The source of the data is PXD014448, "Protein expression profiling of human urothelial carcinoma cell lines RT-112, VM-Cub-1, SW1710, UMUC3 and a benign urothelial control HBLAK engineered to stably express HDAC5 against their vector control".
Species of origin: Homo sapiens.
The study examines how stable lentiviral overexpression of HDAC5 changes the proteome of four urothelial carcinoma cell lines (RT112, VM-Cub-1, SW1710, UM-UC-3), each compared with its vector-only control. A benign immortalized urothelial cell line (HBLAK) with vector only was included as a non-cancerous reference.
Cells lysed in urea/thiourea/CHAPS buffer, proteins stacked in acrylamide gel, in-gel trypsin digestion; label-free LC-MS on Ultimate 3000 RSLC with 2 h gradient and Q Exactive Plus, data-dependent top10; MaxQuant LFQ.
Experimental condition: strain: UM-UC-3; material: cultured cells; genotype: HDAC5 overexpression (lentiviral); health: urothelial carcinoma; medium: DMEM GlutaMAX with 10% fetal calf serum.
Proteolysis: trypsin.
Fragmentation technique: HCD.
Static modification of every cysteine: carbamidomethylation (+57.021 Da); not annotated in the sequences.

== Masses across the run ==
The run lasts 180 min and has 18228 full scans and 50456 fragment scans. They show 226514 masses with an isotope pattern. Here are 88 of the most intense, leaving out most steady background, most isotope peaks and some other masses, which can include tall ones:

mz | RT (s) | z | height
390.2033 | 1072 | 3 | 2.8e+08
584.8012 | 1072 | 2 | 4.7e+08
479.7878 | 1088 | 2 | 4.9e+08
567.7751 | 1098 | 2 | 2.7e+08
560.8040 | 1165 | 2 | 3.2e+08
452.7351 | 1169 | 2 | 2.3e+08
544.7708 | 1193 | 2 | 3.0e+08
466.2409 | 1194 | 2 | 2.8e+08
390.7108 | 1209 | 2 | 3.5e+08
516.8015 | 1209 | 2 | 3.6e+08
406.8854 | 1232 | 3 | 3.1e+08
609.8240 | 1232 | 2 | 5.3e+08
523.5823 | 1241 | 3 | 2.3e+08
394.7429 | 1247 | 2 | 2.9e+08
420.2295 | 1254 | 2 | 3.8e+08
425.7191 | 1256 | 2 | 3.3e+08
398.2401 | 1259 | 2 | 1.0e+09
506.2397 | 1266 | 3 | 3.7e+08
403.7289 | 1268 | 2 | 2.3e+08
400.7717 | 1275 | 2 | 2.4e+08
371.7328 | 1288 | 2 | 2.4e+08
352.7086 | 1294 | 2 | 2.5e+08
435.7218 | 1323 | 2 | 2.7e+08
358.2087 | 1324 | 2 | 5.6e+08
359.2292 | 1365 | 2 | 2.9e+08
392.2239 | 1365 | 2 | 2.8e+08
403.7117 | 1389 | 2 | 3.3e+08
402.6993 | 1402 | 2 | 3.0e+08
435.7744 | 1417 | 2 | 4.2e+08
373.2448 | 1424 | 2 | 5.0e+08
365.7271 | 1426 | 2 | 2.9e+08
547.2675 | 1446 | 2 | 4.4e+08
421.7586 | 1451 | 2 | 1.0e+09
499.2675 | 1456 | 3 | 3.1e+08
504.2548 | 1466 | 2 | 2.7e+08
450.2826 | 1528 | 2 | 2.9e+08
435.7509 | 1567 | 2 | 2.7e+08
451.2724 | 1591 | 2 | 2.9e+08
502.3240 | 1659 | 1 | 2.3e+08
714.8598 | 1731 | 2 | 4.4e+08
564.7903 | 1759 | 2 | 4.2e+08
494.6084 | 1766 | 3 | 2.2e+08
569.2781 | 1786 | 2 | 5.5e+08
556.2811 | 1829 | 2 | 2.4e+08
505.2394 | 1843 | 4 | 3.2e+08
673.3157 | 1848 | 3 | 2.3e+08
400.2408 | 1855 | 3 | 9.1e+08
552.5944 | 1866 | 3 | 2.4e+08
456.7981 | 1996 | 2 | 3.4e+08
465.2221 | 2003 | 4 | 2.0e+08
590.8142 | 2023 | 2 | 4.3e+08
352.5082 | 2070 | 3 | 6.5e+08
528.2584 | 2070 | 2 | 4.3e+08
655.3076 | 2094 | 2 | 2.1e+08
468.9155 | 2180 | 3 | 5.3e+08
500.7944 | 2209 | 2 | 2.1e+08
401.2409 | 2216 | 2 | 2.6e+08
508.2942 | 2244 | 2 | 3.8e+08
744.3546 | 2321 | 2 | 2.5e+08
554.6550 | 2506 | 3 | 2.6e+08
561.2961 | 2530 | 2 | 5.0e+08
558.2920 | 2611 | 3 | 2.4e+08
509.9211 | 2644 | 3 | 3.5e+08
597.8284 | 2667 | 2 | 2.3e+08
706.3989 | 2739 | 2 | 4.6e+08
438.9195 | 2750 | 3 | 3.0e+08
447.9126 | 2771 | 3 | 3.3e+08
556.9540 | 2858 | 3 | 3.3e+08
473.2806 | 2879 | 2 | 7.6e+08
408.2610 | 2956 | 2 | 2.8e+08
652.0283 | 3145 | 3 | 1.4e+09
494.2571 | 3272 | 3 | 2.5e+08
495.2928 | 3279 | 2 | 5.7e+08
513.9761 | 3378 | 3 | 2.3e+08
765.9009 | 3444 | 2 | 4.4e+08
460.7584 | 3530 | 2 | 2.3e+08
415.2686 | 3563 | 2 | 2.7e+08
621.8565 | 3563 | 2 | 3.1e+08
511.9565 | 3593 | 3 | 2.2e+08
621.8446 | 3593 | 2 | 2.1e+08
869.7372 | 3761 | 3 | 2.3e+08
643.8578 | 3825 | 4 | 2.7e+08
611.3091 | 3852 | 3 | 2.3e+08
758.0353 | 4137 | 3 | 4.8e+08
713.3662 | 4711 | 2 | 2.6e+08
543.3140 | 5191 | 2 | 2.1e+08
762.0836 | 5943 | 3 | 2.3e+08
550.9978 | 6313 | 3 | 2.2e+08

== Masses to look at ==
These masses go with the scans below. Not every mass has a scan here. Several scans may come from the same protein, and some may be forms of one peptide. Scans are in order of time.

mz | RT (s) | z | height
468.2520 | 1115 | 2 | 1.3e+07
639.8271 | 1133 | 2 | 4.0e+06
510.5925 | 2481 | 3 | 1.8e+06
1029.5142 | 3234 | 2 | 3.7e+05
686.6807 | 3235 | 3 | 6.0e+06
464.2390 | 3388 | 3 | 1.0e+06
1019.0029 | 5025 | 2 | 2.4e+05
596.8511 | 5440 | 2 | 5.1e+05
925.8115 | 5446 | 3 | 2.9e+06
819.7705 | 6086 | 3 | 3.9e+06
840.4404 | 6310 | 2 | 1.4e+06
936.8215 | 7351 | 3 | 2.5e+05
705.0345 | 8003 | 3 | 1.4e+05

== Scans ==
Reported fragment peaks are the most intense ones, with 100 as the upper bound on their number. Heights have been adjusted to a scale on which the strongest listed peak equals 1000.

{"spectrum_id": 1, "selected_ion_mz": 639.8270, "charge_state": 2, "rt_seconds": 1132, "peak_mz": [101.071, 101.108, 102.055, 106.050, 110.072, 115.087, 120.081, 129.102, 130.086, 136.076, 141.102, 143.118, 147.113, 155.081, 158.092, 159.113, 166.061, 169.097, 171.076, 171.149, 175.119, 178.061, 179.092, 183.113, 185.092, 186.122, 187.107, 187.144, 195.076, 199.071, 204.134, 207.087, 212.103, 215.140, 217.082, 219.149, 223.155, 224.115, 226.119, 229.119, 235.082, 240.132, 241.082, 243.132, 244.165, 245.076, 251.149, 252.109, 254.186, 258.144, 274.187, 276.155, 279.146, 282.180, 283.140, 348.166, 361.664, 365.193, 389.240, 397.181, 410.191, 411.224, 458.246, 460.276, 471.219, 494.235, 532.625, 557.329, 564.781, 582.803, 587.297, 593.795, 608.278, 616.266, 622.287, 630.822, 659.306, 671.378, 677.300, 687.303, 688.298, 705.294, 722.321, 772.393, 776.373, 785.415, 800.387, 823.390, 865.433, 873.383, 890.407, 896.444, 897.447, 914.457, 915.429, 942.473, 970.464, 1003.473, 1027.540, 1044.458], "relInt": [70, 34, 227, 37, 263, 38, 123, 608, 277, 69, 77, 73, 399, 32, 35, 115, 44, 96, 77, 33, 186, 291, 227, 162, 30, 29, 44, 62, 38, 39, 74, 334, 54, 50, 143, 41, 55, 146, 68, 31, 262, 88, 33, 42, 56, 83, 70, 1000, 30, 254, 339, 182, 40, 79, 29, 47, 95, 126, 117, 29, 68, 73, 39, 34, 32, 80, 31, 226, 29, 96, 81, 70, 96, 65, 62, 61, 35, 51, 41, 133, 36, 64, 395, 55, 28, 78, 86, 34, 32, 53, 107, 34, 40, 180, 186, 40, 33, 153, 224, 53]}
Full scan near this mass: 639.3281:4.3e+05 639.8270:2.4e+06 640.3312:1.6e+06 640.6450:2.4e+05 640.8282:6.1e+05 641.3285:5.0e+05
Suggested sequence: HNIEQHMITR (fair)
Assignments:
175.119,y1 +R
785.415,y6
914.457,y7 +E
1027.540,y8 +I
252.109,b2 +HN
365.193,b3 +I
494.235,b4 +E
622.287,b5 +Q
890.407,b7 +HM
1003.473,b8 +I
158.092,y1-17
896.444,y7-18
235.082,b2-17
348.166,b3-17
873.383,b7-17
224.115,a2
630.822,precursor-18(2+)
101.071,immonium Q
102.055,immonium E
110.072,immonium H

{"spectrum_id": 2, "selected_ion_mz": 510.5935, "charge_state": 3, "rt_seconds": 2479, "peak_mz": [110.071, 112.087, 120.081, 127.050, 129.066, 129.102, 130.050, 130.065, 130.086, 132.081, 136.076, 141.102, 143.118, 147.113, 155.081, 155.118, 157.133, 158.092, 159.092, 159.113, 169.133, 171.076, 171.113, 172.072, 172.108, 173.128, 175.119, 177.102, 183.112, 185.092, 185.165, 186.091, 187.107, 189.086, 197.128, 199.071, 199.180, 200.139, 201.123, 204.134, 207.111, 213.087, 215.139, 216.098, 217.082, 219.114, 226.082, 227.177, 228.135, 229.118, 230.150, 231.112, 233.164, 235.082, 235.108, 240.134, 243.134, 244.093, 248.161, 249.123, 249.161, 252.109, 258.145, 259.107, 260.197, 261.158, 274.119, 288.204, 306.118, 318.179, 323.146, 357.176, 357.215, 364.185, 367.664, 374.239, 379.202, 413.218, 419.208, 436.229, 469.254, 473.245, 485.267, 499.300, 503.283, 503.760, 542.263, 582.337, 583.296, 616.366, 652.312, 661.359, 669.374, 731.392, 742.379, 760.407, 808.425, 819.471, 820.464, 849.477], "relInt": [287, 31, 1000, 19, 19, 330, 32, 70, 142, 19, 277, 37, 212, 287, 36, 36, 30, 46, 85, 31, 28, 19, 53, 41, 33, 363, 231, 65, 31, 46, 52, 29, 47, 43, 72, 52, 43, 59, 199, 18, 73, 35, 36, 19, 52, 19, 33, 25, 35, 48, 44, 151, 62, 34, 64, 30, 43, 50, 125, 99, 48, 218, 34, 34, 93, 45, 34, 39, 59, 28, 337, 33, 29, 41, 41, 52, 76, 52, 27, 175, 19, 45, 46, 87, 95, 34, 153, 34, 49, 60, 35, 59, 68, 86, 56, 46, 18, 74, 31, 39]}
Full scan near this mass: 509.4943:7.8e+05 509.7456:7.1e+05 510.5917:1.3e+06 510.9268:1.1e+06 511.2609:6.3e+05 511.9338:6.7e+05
Suggested sequence: NHAIFSEDLENLK (firm)
Protein: Transcription termination factor 3, mitochondrial (MTERF3, Q96E29)
Assignments:
147.113,y1 +K
260.197,y2 +L
374.239,y3 +N
503.283,y4 +E
616.366,y5 +L
731.392,y6 +D
252.109,b2 +NH
323.146,b3 +A
436.229,b4 +I
583.296,b5 +F
129.102,y1-18
130.086,y1-17
357.215,y3-17
485.267,y4-18
235.082,b2-17
306.118,b3-17
419.208,b4-17
357.176,internal LEN
469.254,internal HAIF
110.071,immonium H
120.081,immonium F

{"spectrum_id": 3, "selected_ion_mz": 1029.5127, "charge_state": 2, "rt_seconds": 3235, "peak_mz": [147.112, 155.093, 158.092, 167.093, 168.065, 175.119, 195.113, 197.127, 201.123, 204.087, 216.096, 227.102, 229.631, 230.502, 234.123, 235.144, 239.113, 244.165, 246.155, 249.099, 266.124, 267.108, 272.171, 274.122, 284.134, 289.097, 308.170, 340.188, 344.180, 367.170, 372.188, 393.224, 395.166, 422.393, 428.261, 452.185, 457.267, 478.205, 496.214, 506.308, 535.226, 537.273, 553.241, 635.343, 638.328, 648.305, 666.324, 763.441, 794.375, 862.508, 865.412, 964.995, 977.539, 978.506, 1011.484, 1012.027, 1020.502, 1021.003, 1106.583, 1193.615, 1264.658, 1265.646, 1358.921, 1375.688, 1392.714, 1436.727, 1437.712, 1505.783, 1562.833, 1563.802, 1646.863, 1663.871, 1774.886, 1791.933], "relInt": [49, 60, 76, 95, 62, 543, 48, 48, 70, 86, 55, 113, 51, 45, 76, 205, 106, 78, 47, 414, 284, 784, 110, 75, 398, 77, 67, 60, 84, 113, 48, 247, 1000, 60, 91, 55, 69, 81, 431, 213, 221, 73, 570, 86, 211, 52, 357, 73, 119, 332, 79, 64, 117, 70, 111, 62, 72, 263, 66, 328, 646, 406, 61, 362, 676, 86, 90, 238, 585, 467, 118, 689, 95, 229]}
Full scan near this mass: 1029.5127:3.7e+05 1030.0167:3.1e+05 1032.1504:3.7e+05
Suggested sequence: [Acetyl]-SHQTGIQASEDVKEIFAR (firm)
Protein: Twinfilin-1 (TWF1, Q12792)
Assignments:
175.119,y1 +R
246.155,y2 +A
393.224,y3 +F
506.308,y4 +I
635.343,y5 +E
763.441,y6 +K
862.508,y7 +V
977.539,y8 +D
1106.583,y9 +E
1193.615,y10 +S
1264.658,y11 +A
1392.714,y12 +Q
1505.783,y13 +I
1562.833,y14 +G
1663.871,y15 +T
1791.933,y16 +Q
964.995,y17(2+) +H
267.108,b2 +[Acetyl]-SH
395.166,b3 +Q
496.214,b4 +T
553.241,b5 +G
666.324,b6 +I
794.375,b7 +Q
865.412,b8 +A
648.305,b12(2+)
158.092,y1-17
1375.688,y12-17
1646.863,y15-17
1774.886,y16-17
249.099,b2-18
478.205,b4-18
535.226,b5-18
239.113,a2
367.170,a3
638.328,a6
1020.502,precursor-18(2+)
1021.003,precursor-17(2+)
266.124,internal HQ

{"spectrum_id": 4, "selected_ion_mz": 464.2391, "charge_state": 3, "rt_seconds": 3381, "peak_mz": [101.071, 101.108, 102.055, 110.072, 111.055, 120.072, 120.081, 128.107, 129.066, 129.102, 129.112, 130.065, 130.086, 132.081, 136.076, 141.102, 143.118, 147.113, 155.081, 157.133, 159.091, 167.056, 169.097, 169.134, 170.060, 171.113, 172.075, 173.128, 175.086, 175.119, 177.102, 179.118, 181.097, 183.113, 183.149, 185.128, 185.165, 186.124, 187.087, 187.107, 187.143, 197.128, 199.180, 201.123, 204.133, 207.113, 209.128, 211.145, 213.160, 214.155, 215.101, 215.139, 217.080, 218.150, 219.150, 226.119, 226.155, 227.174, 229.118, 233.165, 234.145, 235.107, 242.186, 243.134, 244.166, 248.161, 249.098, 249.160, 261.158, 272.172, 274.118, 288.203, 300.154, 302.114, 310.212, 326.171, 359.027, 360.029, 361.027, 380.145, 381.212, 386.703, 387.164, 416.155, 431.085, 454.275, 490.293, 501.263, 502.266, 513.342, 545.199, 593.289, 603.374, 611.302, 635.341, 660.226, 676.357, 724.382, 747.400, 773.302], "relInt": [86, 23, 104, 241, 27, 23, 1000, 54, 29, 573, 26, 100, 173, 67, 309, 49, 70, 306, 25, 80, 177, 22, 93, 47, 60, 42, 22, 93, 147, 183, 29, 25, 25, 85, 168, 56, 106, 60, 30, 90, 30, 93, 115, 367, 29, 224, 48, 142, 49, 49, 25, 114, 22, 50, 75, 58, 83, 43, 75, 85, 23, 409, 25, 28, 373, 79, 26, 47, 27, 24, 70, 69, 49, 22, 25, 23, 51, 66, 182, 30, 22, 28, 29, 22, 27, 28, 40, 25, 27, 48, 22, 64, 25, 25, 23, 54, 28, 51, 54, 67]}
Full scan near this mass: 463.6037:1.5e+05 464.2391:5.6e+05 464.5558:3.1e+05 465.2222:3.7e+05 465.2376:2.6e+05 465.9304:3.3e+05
Suggested sequence: VDWDKAWEITK (good)
Protein: Glycogen phosphorylase, brain form (PYGB, P11216)
Assignments:
147.113,y1 +K
248.161,y2 +T
490.293,y4 +EI
676.357,y5 +W
747.400,y6 +A
215.101,b2 +VD
129.102,y1-18
130.086,y1-17
187.107,a2
101.108,immonium K
102.055,immonium E
159.091,immonium W

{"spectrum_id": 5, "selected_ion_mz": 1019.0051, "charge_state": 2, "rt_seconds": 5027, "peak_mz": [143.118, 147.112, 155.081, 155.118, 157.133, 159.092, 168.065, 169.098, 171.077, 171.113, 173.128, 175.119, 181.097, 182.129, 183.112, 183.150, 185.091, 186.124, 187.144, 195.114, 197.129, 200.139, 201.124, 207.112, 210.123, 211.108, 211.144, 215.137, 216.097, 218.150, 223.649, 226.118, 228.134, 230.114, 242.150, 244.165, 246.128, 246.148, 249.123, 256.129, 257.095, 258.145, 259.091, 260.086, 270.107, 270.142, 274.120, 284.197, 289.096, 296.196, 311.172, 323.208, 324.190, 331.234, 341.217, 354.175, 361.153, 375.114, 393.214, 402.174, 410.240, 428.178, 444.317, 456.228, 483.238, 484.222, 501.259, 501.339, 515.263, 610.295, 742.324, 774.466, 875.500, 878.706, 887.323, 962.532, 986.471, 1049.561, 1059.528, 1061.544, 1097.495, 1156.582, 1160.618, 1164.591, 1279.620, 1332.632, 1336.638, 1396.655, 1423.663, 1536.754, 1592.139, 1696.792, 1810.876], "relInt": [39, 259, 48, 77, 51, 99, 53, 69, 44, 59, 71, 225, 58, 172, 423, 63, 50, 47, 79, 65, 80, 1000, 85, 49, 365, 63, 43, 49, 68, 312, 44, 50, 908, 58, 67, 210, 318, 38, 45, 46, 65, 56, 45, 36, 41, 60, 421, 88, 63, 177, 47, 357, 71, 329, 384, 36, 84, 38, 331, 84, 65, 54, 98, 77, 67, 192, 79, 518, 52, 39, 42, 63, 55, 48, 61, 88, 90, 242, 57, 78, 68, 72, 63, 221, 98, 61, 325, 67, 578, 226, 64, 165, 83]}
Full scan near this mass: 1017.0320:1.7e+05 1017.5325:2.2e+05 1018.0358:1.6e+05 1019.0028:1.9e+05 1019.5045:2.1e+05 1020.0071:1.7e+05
Suggested sequence: QVICLSGDDSSTCIGILAK (firm)
Protein: Enhancer of mRNA-decapping protein 4 (EDC4, Q6P2E9)
Assignments:
147.112,y1 +K
218.150,y2 +A
331.234,y3 +L
444.317,y4 +I
501.339,y5 +G
875.500,y8 +TCI
962.532,y9 +S
1049.561,y10 +S
1164.591,y11 +D
1279.620,y12 +D
1336.638,y13 +G
1423.663,y14 +S
1536.754,y15 +L
1696.792,y16 +C
228.134,b2 +QV
341.217,b3 +I
201.124,y2-17
210.123,b2-18
211.108,b2-17
323.208,b3-18
324.190,b3-17
483.238,b4-18
484.222,b4-17
200.139,a2
143.118,internal IG-28
171.113,internal IG
246.128,internal IC-28
258.145,internal LSG
260.086,internal SGD
274.120,internal IC
284.197,internal IGI
361.153,internal CLS
375.114,internal SGDD

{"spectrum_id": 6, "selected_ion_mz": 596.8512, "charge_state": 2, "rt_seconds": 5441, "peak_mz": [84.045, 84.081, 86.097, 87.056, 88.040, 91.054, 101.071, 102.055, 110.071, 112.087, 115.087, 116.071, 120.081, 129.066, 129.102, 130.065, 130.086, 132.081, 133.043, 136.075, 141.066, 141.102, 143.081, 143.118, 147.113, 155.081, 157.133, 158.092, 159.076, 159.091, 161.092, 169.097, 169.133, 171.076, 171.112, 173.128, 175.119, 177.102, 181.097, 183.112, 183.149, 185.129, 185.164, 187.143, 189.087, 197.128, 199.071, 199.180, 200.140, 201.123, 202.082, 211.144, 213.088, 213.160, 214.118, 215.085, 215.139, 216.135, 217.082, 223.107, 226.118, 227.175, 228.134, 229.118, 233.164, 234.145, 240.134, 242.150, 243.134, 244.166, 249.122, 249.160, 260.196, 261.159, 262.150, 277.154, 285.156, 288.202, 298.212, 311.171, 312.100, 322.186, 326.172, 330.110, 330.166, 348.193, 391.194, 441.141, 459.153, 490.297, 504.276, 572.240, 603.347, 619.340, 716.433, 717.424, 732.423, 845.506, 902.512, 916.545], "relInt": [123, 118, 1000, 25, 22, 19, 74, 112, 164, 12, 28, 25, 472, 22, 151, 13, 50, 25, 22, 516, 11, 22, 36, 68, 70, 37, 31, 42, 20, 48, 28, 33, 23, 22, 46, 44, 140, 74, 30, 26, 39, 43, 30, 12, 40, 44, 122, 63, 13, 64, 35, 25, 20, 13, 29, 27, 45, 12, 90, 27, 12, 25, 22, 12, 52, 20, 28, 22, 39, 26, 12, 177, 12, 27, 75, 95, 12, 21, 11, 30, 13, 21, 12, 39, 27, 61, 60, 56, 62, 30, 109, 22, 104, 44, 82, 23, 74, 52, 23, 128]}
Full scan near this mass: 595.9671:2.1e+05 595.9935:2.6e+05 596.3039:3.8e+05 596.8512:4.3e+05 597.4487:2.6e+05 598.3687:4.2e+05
Suggested sequence: YLALLETLTR (firm)
Protein: Solute carrier family 12 member 9 (SLC12A9, Q9BXP2)
Assignments:
175.119,y1 +R
490.297,y4 +TLT
619.340,y5 +E
732.423,y6 +L
845.506,y7 +L
916.545,y8 +A
277.154,b2 +YL
348.193,b3 +A
158.092,y1-17
249.160,a2
298.212,internal LAL
84.045,immonium E-18
86.097,immonium L/I
102.055,immonium E
112.087,immonium R-17
136.075,immonium Y

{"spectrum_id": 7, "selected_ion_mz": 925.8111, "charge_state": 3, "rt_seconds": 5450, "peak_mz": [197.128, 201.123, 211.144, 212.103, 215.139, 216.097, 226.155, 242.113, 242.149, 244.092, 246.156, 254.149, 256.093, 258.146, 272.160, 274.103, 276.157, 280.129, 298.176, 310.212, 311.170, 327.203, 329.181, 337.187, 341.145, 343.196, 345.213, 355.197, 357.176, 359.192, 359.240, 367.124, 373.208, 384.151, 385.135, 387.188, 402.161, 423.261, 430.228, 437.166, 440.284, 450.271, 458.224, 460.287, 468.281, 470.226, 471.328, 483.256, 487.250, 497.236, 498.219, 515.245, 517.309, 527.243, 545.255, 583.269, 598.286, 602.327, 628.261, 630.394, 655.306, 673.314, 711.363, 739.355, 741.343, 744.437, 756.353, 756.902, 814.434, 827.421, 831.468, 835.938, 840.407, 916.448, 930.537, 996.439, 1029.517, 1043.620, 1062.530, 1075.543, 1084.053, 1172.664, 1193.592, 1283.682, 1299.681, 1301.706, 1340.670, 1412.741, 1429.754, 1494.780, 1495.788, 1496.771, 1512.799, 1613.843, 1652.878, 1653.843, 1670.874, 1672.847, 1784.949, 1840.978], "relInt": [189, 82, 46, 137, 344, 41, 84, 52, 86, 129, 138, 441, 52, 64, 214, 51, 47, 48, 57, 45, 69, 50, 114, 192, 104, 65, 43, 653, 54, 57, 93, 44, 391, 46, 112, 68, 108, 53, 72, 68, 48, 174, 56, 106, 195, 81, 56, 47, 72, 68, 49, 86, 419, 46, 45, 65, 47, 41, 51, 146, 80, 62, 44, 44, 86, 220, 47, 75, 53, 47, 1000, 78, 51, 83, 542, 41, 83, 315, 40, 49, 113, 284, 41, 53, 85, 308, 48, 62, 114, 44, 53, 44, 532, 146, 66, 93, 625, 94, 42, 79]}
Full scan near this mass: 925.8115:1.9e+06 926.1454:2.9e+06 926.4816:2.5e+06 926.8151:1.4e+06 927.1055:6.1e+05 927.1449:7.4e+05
Suggested sequence: not identified

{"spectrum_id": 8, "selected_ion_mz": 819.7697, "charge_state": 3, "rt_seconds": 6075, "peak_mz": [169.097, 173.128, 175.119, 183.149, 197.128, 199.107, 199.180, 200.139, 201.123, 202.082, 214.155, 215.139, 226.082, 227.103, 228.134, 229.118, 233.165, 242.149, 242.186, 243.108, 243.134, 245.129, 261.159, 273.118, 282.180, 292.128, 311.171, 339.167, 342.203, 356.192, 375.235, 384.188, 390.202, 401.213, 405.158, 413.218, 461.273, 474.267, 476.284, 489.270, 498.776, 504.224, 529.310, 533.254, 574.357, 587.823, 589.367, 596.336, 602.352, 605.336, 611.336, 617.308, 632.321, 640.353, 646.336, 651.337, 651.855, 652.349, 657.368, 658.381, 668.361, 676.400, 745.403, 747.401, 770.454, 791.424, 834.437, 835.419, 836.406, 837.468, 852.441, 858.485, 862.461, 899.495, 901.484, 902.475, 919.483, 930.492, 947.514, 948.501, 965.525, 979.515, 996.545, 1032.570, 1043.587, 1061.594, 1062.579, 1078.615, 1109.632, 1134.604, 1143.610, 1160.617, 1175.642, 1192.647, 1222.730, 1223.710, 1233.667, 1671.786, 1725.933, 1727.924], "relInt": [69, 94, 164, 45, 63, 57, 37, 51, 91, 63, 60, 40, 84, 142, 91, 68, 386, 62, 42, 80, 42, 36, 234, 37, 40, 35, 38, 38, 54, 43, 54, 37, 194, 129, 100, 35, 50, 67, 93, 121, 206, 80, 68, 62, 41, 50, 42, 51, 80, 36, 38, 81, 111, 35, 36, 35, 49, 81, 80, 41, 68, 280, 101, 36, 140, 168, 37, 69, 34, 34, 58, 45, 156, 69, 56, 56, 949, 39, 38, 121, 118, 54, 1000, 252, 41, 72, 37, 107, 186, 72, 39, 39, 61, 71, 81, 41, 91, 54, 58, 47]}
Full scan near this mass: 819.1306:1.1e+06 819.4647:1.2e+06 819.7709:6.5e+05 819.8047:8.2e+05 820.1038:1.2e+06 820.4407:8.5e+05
Suggested sequence: NLGVSAPQMQKESVIKEENSLR (tentative)
Protein: FYVE, RhoGEF and PH domain-containing protein 6 (FGD6, Q6ZV73), if the peptide is right
Assignments:
175.119,y1 +R
375.235,y3 +SL
587.823,y10(2+)
652.349,y11(2+) +E
228.134,b2 +NL
200.139,a2
Likely also present: FLEVIKPFCVILPEIQKPER (3+), giving b2 261.159, b3 390.202, y3 401.213, b4 489.270, y4 529.310, b5 602.352, y5 657.368, y6 770.454, y7 899.495, y8 996.545, y9 1109.632, b9 1134.604, b10 1233.667, y14 1725.933

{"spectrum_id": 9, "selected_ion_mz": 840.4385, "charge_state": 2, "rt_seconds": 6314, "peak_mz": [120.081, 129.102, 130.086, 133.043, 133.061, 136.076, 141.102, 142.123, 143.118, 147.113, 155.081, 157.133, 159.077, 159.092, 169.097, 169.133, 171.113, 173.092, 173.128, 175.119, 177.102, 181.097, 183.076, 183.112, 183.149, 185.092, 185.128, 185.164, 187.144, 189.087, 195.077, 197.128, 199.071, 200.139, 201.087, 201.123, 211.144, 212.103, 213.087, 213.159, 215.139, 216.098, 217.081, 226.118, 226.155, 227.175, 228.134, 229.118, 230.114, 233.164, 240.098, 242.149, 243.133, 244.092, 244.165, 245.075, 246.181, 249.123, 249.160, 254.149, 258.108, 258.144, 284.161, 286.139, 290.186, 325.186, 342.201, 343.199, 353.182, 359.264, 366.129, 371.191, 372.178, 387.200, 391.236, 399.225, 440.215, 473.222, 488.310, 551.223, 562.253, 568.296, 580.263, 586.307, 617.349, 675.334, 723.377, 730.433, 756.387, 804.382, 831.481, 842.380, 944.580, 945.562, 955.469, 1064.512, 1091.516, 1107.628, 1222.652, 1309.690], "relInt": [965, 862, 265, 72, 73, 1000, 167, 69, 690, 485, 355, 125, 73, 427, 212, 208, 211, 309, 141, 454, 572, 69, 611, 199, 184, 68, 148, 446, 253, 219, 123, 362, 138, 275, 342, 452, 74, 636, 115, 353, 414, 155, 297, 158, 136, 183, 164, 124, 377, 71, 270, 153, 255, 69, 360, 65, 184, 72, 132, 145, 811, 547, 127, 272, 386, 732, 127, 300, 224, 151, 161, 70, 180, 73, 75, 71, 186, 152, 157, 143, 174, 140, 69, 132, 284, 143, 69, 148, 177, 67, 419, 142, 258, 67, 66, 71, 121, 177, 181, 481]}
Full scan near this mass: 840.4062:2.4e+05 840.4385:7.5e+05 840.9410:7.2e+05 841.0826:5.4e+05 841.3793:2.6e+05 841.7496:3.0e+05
Suggested sequence: EAGISDYLTIEELVK (firm)
Protein: Plasma alpha-L-fucosidase (FUCA2, Q9BTY2)
Assignments:
147.113,y1 +K
246.181,y2 +V
359.264,y3 +L
488.310,y4 +E
617.349,y5 +E
730.433,y6 +I
831.481,y7 +T
1107.628,y9 +YL
1222.652,y10 +D
1309.690,y11 +S
201.087,b2 +EA
258.108,b3 +G
371.191,b4 +I
129.102,y1-18
130.086,y1-17
183.076,b2-18
240.098,b3-18
353.182,b4-18
440.215,b5-18
173.092,a2
230.114,a3
343.199,a4
242.149,internal AGI
258.144,internal GIS
342.201,internal ELV
366.129,internal SDY
372.178,internal IEE
473.222,internal TIEE
136.076,immonium Y

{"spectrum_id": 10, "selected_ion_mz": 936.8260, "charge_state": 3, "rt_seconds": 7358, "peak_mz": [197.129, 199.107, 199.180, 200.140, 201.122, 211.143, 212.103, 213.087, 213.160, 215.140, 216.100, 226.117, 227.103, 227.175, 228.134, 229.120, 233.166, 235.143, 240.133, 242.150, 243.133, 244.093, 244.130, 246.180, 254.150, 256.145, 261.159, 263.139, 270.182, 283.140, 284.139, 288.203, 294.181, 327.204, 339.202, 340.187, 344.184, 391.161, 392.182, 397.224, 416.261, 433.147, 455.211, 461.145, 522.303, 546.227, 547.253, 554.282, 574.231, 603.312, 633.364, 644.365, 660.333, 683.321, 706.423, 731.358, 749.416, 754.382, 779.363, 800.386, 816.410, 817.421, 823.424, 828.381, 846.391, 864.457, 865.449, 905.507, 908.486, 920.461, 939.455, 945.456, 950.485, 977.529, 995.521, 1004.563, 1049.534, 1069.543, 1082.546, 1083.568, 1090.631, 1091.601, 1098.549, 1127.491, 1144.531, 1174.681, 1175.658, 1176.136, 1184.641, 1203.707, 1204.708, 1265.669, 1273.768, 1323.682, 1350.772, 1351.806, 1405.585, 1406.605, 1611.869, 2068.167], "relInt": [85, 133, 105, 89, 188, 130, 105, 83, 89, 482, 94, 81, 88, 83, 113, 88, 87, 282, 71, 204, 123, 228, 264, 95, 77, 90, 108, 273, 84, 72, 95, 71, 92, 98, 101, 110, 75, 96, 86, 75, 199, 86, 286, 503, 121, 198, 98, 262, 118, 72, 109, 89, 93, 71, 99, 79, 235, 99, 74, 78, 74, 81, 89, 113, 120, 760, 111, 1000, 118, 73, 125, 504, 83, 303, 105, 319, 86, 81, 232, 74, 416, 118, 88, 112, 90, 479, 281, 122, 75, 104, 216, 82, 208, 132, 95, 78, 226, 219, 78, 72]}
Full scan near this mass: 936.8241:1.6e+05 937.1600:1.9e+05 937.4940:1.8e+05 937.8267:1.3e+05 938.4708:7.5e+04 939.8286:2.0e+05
Suggested sequence: TLEDPWIGSESDKFILLGYLDQLR (good)
Protein: DnaJ homolog subfamily C member 16 (DNAJC16, Q9Y2G8)
Assignments:
288.203,y2 +LR
416.261,y3 +Q
644.365,y5 +LD
864.457,y7 +GY
977.529,y8 +L
1090.631,y9 +L
1203.707,y10 +I
1350.772,y11 +F
905.507,y15(2+)
215.140,b2 +TL
344.184,b3 +E
197.129,b2-18
392.182,internal YLD
397.224,internal PWI
455.211,internal LEDP

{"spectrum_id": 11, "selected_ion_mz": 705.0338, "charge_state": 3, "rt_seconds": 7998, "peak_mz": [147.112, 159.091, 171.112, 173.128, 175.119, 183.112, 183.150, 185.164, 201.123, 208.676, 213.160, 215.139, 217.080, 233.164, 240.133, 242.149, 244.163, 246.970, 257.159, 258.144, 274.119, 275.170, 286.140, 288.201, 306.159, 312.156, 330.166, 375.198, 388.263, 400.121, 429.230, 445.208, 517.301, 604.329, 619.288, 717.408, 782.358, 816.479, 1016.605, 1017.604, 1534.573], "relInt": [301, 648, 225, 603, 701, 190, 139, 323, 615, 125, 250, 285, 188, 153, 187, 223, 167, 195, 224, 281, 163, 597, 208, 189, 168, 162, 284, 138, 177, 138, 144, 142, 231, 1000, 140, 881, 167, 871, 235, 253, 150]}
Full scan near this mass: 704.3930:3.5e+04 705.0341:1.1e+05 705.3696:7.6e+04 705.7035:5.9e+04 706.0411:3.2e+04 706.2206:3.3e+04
Suggested sequence: VADWFYDSISIVLSEIQK (firm)
Protein: Nucleotidyltransferase MB21D2 (MB21D2, Q8IYB1)
Assignments:
147.112,y1 +K
275.170,y2 +Q
388.263,y3 +I
517.301,y4 +E
604.329,y5 +S
717.408,y6 +L
816.479,y7 +V
1016.605,y9 +SI
171.112,b2 +VA
286.140,b3 +D
619.288,b5 +WF
782.358,b6 +Y
257.159,y2-18
258.144,a3
173.128,internal SI-28
183.112,internal SI-18
185.164,internal IV-28
201.123,internal SI
213.160,internal IV
217.080,internal SE
242.149,internal IQ
312.156,internal LSE-18
330.166,internal LSE
159.091,immonium W
1017.604,y9 13C

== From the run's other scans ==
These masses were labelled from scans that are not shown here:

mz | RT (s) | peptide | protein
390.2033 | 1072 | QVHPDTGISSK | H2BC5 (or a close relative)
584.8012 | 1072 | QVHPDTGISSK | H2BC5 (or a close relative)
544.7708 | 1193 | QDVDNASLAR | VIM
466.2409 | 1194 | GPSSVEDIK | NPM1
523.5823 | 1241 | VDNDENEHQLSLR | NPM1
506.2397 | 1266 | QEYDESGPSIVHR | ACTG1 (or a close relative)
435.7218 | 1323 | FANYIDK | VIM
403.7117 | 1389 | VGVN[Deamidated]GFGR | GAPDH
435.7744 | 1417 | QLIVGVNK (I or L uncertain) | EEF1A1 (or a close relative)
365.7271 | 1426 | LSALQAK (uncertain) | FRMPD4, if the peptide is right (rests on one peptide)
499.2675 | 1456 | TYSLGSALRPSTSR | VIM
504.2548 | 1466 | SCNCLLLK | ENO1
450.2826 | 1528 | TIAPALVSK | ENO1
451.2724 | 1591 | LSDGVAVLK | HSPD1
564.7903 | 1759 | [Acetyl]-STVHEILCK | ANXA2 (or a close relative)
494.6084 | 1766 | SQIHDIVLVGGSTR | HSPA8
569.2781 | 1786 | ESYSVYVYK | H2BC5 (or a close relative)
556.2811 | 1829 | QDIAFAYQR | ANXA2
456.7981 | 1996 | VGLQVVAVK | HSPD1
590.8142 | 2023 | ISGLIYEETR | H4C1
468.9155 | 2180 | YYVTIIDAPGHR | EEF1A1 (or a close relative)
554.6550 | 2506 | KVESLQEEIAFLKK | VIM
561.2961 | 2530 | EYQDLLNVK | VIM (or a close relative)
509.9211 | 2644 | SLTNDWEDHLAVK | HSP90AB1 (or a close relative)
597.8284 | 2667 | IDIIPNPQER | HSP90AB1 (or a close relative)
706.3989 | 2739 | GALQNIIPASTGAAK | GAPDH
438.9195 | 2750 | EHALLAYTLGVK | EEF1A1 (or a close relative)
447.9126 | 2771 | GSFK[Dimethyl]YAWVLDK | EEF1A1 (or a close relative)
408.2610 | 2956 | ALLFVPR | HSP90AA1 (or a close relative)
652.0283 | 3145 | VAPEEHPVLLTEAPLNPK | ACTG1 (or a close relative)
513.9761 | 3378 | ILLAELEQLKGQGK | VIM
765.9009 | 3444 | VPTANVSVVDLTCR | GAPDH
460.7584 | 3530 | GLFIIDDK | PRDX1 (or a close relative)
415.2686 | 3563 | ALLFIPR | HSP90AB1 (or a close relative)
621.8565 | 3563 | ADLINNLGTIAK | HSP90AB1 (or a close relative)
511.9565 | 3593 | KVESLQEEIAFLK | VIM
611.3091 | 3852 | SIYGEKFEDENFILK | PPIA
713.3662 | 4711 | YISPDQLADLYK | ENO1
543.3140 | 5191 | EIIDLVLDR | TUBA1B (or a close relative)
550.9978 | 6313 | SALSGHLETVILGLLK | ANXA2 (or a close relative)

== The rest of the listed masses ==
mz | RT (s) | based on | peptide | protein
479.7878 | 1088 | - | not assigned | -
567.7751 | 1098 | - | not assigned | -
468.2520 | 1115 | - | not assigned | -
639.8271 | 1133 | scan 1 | HNIEQHMITR (uncertain) | -
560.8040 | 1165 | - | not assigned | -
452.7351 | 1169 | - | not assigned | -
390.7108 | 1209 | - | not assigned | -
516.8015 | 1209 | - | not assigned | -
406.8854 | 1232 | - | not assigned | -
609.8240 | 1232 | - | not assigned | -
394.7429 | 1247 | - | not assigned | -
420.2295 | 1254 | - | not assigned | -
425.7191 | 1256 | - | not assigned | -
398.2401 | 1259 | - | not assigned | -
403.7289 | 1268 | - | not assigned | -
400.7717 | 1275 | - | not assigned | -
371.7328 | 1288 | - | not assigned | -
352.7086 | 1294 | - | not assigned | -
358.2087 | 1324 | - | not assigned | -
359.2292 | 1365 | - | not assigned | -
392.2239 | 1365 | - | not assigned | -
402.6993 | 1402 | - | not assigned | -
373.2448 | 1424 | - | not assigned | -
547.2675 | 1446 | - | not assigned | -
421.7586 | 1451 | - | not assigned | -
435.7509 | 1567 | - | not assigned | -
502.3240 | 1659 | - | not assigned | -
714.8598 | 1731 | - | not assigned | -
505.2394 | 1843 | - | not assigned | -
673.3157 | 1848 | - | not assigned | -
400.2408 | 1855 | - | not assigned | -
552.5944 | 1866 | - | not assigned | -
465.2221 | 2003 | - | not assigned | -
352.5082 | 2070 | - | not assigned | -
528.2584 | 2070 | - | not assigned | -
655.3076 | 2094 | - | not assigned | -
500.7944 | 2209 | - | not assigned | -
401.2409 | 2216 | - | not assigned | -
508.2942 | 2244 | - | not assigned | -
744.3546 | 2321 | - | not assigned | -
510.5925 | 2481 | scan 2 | NHAIFSEDLENLK | MTERF3
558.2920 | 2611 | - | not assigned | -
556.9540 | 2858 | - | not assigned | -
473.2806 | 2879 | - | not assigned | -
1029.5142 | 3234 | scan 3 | [Acetyl]-SHQTGIQASEDVKEIFAR | TWF1
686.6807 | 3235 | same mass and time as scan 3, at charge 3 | [Acetyl]-SHQTGIQASEDVKEIFAR | TWF1
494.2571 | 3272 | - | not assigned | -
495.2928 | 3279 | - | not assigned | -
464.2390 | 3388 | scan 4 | VDWDKAWEITK | PYGB
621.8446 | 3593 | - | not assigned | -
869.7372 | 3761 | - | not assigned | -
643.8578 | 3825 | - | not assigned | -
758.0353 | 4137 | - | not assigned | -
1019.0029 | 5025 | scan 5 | QVICLSGDDSSTCIGILAK | EDC4
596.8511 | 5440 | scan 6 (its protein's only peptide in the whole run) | YLALLETLTR | SLC12A9 (rests on one peptide)
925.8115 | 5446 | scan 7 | not assigned | -
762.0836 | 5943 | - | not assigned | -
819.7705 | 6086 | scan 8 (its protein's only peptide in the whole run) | NLGVSAPQMQKESVIKEENSLR (only a guess) | FGD6, if the peptide is right (rests on one peptide)
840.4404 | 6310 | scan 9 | EAGISDYLTIEELVK | FUCA2
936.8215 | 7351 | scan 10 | TLEDPWIGSESDKFILLGYLDQLR | DNAJC16
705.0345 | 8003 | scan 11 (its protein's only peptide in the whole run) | VADWFYDSISIVLSEIQK | MB21D2 (rests on one peptide)